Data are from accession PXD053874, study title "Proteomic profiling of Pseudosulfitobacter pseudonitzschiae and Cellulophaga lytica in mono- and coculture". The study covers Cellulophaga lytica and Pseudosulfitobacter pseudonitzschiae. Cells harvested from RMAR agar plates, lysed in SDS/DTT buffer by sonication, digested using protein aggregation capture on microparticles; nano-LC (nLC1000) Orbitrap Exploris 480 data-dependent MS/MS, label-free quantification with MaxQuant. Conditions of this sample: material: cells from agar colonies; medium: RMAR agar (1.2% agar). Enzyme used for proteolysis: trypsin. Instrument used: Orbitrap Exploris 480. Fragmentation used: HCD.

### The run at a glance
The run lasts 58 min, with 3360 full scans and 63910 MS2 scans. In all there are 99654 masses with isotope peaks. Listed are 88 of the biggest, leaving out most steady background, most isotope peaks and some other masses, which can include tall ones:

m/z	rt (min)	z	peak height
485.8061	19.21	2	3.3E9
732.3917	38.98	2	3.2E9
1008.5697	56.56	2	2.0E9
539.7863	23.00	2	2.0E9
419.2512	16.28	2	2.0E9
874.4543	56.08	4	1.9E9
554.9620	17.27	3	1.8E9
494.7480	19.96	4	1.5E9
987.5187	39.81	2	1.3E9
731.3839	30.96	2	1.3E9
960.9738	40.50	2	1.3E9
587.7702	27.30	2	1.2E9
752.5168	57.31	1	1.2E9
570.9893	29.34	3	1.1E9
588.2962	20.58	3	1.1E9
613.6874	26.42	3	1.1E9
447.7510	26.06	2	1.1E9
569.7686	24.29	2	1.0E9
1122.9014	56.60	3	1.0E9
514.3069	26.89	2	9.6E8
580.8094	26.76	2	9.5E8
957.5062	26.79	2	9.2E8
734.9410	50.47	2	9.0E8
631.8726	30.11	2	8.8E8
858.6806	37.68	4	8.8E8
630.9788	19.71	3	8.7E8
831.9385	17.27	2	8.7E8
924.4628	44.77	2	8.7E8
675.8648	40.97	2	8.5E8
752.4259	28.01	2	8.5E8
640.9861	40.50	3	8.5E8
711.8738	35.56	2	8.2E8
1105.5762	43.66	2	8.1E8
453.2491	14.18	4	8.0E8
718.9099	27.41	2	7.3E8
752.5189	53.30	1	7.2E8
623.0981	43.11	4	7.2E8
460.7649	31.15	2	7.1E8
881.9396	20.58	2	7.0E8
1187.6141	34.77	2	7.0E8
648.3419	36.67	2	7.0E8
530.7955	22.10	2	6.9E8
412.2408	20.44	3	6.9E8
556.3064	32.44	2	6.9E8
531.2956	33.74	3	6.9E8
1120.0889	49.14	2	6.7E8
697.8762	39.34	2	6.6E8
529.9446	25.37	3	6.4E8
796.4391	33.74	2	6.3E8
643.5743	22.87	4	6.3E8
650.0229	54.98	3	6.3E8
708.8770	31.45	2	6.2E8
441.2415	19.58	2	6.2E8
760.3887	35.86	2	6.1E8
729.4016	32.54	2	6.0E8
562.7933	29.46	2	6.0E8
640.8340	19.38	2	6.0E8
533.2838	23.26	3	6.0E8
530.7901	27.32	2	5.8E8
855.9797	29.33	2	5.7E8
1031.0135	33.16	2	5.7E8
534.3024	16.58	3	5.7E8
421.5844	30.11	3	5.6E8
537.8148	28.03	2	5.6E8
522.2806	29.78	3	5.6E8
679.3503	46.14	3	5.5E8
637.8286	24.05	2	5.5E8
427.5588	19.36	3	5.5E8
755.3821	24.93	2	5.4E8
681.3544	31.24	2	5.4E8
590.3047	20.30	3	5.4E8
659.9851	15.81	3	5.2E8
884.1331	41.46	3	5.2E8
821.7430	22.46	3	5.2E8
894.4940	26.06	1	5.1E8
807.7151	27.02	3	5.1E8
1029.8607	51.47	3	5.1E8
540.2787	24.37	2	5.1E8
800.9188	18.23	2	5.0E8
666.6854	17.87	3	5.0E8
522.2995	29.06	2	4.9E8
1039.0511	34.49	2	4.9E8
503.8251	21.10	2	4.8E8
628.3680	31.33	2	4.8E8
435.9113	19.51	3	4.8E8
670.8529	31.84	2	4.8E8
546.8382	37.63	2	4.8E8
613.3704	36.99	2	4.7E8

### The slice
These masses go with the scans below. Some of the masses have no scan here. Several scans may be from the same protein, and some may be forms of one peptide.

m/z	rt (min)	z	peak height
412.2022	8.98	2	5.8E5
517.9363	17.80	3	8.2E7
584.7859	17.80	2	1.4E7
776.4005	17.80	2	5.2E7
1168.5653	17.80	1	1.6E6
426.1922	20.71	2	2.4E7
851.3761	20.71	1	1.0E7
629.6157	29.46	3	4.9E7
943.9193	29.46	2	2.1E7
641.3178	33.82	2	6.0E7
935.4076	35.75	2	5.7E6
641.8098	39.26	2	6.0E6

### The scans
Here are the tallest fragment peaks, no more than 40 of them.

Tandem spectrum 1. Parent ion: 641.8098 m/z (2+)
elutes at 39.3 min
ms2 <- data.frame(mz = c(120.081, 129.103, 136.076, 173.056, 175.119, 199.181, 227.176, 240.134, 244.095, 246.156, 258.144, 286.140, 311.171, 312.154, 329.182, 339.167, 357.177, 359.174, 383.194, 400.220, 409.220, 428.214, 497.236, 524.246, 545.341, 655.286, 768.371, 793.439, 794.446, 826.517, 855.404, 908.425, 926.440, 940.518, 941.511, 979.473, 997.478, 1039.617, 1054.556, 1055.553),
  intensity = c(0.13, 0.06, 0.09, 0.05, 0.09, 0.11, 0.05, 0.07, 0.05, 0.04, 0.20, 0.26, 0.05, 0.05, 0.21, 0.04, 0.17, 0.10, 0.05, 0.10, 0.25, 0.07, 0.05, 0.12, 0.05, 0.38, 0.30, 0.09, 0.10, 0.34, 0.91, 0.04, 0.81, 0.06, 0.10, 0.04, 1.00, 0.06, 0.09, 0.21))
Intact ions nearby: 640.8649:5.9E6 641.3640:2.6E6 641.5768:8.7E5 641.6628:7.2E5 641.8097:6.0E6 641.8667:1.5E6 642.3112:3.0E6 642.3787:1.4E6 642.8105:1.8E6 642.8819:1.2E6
Candidate: N(+0.98)GIAASIMDYAR (98%)
Source protein: Zinc-dependent metalloprotease (Celly_1656, F0RAS4)
Labelled peaks: 175.119 y1, 246.156 y2, 409.220 y3, 524.246 y4, 655.286 y5, 768.371 y6, 855.404 y7, 926.440 y8, 997.478 y9, 173.056 b2, 286.140 b3, 357.177 b4, 428.214 b5, 908.425 y8-18, 979.473 y9-18, 339.167 b4-18, 497.236 b6-18, 258.144 a3, 329.182 a4, 400.220 a5, 136.076 immonium Y

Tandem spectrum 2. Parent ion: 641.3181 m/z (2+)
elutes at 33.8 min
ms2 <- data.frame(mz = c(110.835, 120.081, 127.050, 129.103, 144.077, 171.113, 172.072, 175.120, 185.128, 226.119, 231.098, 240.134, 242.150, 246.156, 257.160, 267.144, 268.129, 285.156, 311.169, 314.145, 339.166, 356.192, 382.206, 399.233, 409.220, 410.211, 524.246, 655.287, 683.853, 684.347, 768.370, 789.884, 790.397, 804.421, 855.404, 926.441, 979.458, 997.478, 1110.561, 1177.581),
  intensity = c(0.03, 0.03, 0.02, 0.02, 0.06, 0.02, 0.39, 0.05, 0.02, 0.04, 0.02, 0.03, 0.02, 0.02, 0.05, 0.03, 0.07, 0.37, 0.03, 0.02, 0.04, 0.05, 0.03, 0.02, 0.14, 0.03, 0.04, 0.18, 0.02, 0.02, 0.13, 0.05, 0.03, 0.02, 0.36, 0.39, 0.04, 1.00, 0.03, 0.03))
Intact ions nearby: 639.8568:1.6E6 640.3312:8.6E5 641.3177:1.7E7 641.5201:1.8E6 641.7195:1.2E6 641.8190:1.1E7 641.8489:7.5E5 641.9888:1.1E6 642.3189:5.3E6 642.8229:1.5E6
Compared with scan 1, the neutral mass is about 0.98 Da lighter. Recurring here: that scan's y2, y3, y4, y5, y6, y7, y8 and y9. Shifted by that mass: that scan's b2 to 172.072, b3 to 285.156, b4 to 356.192.
Candidate: NGIAASIMDYAR (99%)
Source protein: Zinc-dependent metalloprotease (Celly_1656, F0RAS4)
Labelled peaks: 175.120 y1, 246.156 y2, 409.220 y3, 524.246 y4, 655.287 y5, 768.370 y6, 855.404 y7, 926.441 y8, 997.478 y9, 1110.561 y10, 172.072 b2, 285.156 b3, 356.192 b4, 979.458 y9-18, 267.144 b3-18, 268.129 b3-17, 339.166 b4-17, 144.077 a2, 257.160 a3, 171.113 int(GI), 185.128 int(IA), 242.150 int(GIA)

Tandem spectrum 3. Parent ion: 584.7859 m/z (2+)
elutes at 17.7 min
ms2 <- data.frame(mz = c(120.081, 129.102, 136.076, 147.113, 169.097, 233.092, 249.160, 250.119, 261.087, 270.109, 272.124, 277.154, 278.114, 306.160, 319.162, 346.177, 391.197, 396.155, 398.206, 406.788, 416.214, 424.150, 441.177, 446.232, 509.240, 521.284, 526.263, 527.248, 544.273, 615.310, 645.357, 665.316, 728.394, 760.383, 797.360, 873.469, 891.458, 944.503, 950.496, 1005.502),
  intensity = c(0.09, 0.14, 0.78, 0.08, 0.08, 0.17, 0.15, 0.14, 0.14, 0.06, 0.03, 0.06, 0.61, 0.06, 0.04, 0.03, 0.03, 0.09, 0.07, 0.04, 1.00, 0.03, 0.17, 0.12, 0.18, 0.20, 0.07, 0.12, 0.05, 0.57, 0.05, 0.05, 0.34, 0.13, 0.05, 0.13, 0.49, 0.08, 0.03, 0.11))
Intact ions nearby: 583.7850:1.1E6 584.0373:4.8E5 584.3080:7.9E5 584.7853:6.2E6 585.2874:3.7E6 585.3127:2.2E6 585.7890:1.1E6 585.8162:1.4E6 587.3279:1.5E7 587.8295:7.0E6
Candidate: YNYIAQPGDK (99%)
Source protein: Zinc-dependent metalloprotease (Celly_1656, F0RAS4)
Labelled peaks: 147.113 y1, 319.162 y3, 416.214 y4, 544.273 y5, 615.310 y6, 728.394 y7, 891.458 y8, 446.232 y8(2+), 1005.502 y9, 278.114 b2, 441.177 b3, 129.102 y1-18, 398.206 y4-18, 526.263 y5-18, 527.248 y5-17, 261.087 b2-17, 424.150 b3-17, 250.119 a2, 249.160 int(YI-28), 270.109 int(PGD), 277.154 int(YI), 391.197 int(NYI), 136.076 immonium Y

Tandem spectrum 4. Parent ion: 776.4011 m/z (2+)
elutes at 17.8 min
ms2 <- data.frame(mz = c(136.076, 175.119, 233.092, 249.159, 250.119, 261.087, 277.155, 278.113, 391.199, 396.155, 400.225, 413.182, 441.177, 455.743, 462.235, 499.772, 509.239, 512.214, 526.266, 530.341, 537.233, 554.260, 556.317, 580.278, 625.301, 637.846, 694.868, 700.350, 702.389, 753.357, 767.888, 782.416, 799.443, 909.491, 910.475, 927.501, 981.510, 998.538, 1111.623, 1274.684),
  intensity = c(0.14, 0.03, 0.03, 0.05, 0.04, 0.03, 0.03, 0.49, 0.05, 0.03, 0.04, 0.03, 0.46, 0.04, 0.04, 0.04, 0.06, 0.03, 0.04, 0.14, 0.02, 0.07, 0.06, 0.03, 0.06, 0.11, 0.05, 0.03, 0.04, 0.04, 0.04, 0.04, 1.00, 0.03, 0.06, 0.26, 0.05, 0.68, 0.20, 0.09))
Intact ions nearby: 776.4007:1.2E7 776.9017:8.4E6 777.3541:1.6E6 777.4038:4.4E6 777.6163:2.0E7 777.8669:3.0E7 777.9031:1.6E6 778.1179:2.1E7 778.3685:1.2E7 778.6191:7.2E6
Relative to scan 3, this peptide measures about 383.23 Da heavier. Shared peaks include scan 3's b2 and b3. Moved by the same mass: that scan's y1 to 530.341 (y4 here), y3 to 702.389 (y6 here), y4 to 799.443 (y7 here), y5 to 927.501 (y8 here), y6 to 998.538 (y9 here).
Candidate: YNYIAQPGDKNIR (99%)
Source protein: Zinc-dependent metalloprotease (Celly_1656, F0RAS4)
Labelled peaks: 175.119 y1, 530.341 y4, 702.389 y6, 799.443 y7, 400.225 y7(2+), 927.501 y8, 998.538 y9, 499.772 y9(2+), 1111.623 y10, 556.317 y10(2+), 1274.684 y11, 637.846 y11(2+), 694.868 y12(2+), 278.113 b2, 441.177 b3, 554.260 b4, 625.301 b5, 753.357 b6, 782.416 y7-17, 909.491 y8-18, 910.475 y8-17, 455.743 y8-17(2+), 981.510 y9-17, 261.087 b2-17, 537.233 b4-17, 250.119 a2, 413.182 a3, 526.266 a4, 767.888 precursor-17(2+), 249.159 int(YI-28), 277.155 int(YI), 391.199 int(NYI), 462.235 int(NYIA), 136.076 immonium Y

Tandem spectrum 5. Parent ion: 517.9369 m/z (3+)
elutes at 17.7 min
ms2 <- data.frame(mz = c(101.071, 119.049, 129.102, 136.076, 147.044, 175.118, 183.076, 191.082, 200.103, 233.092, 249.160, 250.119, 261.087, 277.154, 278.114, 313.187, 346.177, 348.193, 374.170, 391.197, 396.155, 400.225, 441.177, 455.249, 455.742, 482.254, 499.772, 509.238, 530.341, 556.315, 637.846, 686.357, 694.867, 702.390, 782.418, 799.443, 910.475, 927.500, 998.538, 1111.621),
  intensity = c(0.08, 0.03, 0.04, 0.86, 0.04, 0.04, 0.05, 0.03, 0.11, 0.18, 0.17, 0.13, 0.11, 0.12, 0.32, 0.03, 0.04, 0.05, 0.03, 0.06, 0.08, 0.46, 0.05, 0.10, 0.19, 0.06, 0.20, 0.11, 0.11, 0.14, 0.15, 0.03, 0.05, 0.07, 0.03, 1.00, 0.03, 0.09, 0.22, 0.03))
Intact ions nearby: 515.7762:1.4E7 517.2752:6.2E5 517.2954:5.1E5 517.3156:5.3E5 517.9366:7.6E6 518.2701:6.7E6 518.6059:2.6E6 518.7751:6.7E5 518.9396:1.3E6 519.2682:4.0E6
The same neutral mass as scan 4, in a different charge state and at about the same time. The peaks in common include scan 4's y7(2+), y8, y9, y9(2+), y10, y10(2+), y11(2+) and y12(2+).
Candidate: YNYIAQPGDKNIR (99%)
Source protein: Zinc-dependent metalloprotease (Celly_1656, F0RAS4)
Labelled peaks: 175.118 y1, 530.341 y4, 702.390 y6, 799.443 y7, 400.225 y7(2+), 927.500 y8, 998.538 y9, 499.772 y9(2+), 1111.621 y10, 556.315 y10(2+), 637.846 y11(2+), 694.867 y12(2+), 278.114 b2, 441.177 b3, 782.418 y7-17, 910.475 y8-17, 455.249 y8-18(2+), 455.742 y8-17(2+), 686.357 y12-17(2+), 261.087 b2-17, 250.119 a2, 200.103 int(AQ), 249.160 int(YI-28), 277.154 int(YI), 313.187 int(IAQ), 348.193 int(YIA), 391.197 int(NYI), 101.071 immonium Q, 136.076 immonium Y

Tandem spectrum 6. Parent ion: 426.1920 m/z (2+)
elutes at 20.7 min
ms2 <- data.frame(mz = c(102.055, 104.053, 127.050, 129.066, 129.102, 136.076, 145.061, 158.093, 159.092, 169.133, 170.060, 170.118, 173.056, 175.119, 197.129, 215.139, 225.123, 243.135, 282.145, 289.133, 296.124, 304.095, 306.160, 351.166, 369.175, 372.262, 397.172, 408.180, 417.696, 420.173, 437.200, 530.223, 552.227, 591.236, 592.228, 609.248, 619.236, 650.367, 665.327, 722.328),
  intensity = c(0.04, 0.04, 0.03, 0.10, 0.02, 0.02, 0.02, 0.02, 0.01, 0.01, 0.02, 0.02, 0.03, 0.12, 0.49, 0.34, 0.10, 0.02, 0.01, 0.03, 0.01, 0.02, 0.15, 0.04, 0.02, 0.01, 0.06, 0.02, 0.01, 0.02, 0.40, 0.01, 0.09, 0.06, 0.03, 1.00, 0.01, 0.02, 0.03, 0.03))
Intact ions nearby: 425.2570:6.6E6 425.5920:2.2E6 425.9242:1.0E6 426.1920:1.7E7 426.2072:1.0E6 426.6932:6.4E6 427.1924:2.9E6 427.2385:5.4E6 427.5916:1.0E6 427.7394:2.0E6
Candidate: EIGDMMR (99%)
Source protein: Zinc-dependent metalloprotease (Celly_1656, F0RAS4)
Labelled peaks: 175.119 y1, 306.160 y2, 437.200 y3, 552.227 y4, 609.248 y5, 722.328 y6, 243.135 b2, 158.093 y1-17, 289.133 y2-17, 420.173 y3-17, 591.236 y5-18, 592.228 y5-17, 296.124 y5-18(2+), 225.123 b2-18, 282.145 b3-18, 397.172 b4-18, 102.055 a1, 215.139 a2, 145.061 int(GD-28), 173.056 int(GD), 304.095 int(GDM), 104.053 immonium M

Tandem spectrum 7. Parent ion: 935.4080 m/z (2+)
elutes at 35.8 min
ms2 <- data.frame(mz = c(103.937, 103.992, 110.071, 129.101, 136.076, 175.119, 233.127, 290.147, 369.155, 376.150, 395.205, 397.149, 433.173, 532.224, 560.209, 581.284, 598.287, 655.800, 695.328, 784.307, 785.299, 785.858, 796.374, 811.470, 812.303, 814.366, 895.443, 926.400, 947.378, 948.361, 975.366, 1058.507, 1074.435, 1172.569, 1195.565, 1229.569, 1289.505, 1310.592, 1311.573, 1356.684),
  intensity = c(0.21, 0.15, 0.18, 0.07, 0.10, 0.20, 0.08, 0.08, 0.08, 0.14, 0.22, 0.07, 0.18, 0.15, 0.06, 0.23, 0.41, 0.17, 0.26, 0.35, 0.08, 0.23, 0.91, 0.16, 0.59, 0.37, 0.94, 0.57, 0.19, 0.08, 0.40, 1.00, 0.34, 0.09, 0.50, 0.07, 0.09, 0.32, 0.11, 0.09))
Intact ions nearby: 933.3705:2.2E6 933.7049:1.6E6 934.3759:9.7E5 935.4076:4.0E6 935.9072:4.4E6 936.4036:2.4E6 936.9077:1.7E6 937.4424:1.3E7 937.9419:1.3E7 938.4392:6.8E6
Candidate: (-17.03)-QMGPYDHYVTNWGYR (99%)
Source protein: Zinc-dependent metalloprotease (Celly_1656, F0RAS4)
Labelled peaks: 175.119 y1, 395.205 y3, 581.284 y4, 695.328 y5, 796.374 y6, 895.443 y7, 1058.507 y8, 1195.565 y9, 598.287 y9(2+), 1310.592 y10, 655.800 y10(2+), 785.858 y12(2+), 814.366 y13(2+), 812.303 b7, 975.366 b8, 1074.435 b9, 784.307 a7, 947.378 a8, 926.400 precursor-18(2+), 376.150 int(PYD), 433.173 int(GPYD), 110.071 immonium H, 136.076 immonium Y

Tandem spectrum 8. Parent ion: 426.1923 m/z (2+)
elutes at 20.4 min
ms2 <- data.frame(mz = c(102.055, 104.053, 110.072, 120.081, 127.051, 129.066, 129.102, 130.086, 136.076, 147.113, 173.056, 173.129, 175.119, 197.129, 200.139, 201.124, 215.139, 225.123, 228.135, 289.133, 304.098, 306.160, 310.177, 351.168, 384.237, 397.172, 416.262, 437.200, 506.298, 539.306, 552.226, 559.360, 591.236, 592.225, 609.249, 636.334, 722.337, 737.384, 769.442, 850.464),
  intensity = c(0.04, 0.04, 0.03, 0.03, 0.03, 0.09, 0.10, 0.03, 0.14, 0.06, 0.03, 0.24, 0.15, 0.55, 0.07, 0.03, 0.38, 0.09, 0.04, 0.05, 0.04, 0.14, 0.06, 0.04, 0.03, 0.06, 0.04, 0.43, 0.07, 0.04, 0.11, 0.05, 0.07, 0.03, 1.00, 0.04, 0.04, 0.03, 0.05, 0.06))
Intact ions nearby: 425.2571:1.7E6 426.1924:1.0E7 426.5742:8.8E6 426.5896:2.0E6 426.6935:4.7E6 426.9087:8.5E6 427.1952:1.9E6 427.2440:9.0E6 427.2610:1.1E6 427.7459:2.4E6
Same precursor as scan 6 and at about the same time. Recurring here: scan 6's y1, y2, y3, y4, y5 and y6.
Candidate: EIGDMMR (99%)
Source protein: Zinc-dependent metalloprotease (Celly_1656, F0RAS4)
Labelled peaks: 175.119 y1, 306.160 y2, 437.200 y3, 552.226 y4, 609.249 y5, 722.337 y6, 289.133 y2-17, 591.236 y5-18, 592.225 y5-17, 225.123 b2-18, 397.172 b4-18, 102.055 a1, 215.139 a2, 173.056 int(GD), 304.098 int(GDM), 104.053 immonium M

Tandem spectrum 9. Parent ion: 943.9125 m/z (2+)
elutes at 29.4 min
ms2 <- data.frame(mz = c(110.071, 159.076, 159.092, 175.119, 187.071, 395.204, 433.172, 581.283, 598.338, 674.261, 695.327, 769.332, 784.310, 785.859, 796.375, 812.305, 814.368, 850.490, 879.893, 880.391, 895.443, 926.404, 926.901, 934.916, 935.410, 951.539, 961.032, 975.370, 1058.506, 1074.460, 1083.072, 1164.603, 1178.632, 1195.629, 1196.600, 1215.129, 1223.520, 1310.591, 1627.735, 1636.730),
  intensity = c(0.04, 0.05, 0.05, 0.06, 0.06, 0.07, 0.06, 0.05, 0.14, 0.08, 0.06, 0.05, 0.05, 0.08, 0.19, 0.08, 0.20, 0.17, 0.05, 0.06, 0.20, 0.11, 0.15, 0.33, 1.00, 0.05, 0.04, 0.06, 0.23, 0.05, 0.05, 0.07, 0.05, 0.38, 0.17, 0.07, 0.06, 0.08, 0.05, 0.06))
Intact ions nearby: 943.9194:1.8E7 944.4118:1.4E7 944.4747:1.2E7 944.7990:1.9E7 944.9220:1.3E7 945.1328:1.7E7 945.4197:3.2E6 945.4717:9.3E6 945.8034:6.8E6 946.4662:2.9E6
Relative to scan 7, the neutral mass is about 17.01 Da heavier. Shared peaks include that scan's y4, y5, y6, y7, y8, y10, y12(2+) and y13(2+).
Candidate: QMGPYDHYVTNWGYR (90%)
Source protein: Zinc-dependent metalloprotease (Celly_1656, F0RAS4)
Labelled peaks: 175.119 y1, 395.204 y3, 581.283 y4, 695.327 y5, 796.375 y6, 895.443 y7, 1058.506 y8, 1310.591 y10, 785.859 y12(2+), 1627.735 y13, 814.368 y13(2+), 879.893 y14(2+), 674.261 b6-18, 812.305 b7-17, 975.370 b8-17, 934.916 precursor-18(2+), 935.410 precursor-17(2+), 433.172 int(GPYD), 110.071 immonium H, 159.092 immonium W, 880.391 y14(2+) iso1

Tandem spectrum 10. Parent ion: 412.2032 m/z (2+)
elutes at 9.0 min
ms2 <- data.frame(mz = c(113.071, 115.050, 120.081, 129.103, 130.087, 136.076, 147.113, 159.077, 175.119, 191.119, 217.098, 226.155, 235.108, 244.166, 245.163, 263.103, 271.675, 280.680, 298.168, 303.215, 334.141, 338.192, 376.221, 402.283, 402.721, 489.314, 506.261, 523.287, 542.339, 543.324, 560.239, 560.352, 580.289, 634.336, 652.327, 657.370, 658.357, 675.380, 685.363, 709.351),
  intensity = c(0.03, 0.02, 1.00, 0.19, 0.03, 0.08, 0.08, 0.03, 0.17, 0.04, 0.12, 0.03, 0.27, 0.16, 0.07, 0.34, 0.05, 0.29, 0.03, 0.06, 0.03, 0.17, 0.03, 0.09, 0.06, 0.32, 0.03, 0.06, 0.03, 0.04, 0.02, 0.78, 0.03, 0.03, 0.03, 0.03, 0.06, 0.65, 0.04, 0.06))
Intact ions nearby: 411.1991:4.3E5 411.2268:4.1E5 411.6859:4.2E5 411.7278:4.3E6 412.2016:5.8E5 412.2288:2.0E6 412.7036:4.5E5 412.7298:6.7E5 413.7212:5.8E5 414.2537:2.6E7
Candidate: NGEFTQK (99%)
Source protein: Zinc-dependent metalloprotease (Celly_1656, F0RAS4)
Labelled peaks: 147.113 y1, 376.221 y3, 523.287 y4, 652.327 y5, 709.351 y6, 129.103 y1-18, 130.087 y1-17, 506.261 y4-17, 120.081 immonium F
Probable second peptide in the scan: FDASVKR (2+), giving 175.119 y1, 263.103 b2, 303.215 y2, 334.141 b3, 402.283 y3, 489.314 y4, 560.352 y5, 675.380 y6

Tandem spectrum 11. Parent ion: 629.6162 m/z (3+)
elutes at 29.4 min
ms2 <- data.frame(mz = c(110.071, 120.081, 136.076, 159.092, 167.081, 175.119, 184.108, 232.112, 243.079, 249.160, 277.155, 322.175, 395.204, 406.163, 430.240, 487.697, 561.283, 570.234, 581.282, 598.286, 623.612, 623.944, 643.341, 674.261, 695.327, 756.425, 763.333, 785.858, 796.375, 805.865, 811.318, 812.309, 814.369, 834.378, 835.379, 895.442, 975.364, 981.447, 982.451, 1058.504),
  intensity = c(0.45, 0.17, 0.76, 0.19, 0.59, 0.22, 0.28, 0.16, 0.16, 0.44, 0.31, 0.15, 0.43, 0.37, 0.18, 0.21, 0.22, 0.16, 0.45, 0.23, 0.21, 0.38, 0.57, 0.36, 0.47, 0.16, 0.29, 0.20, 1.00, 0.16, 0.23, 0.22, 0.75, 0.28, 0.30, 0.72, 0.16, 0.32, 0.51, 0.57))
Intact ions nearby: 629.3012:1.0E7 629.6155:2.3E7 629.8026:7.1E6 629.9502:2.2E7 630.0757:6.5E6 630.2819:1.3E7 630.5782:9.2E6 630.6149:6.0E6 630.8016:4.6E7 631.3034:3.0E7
Same neutral mass as scan 9, in a different charge state and at about the same time. Shared peaks include scan 9's y3, y4, y5, y6, y7, y8, y12(2+) and y13(2+).
Candidate: QMGPYDHYVTNWGYR (99%)
Source protein: Zinc-dependent metalloprotease (Celly_1656, F0RAS4)
Labelled peaks: 175.119 y1, 395.204 y3, 581.282 y4, 695.327 y5, 796.375 y6, 895.442 y7, 1058.504 y8, 598.286 y9(2+), 785.858 y12(2+), 814.369 y13(2+), 243.079 b2-17, 674.261 b6-18, 811.318 b7-18, 812.309 b7-17, 406.163 b7-18(2+), 975.364 b8-17, 487.697 b8-18(2+), 232.112 a2, 623.612 precursor-18(3+), 623.944 precursor-17(3+), 110.071 immonium H, 136.076 immonium Y, 159.092 immonium W

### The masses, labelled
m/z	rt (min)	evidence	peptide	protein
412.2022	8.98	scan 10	NGEFTQK	Zinc-dependent metalloprotease (F0RAS4)
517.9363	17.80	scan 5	YNYIAQPGDKNIR	Zinc-dependent metalloprotease (F0RAS4)
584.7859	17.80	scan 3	YNYIAQPGDK	Zinc-dependent metalloprotease (F0RAS4)
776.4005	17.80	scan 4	YNYIAQPGDKNIR	Zinc-dependent metalloprotease (F0RAS4)
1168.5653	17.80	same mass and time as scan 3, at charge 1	YNYIAQPGDK	Zinc-dependent metalloprotease (F0RAS4)
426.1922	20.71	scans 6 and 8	EIGDMMR	Zinc-dependent metalloprotease (F0RAS4)
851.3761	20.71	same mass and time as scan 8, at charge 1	EIGDMMR	Zinc-dependent metalloprotease (F0RAS4)
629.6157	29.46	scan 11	QMGPYDHYVTNWGYR	Zinc-dependent metalloprotease (F0RAS4)
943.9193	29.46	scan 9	QMGPYDHYVTNWGYR	Zinc-dependent metalloprotease (F0RAS4)
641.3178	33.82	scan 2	NGIAASIMDYAR	Zinc-dependent metalloprotease (F0RAS4)
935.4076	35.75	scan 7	(-17.03)-QMGPYDHYVTNWGYR	Zinc-dependent metalloprotease (F0RAS4)
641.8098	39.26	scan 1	N(+0.98)GIAASIMDYAR	Zinc-dependent metalloprotease (F0RAS4)

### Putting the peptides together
- Scans 1, 2, 3, 4, 5, 6, 7, 8, 9, 10 and 11: 6 peptides of Zinc-dependent metalloprotease (Celly_1656, F0RAS4). These scans cover residues 434-440, 470-501 and 505-519 of its 818 residues.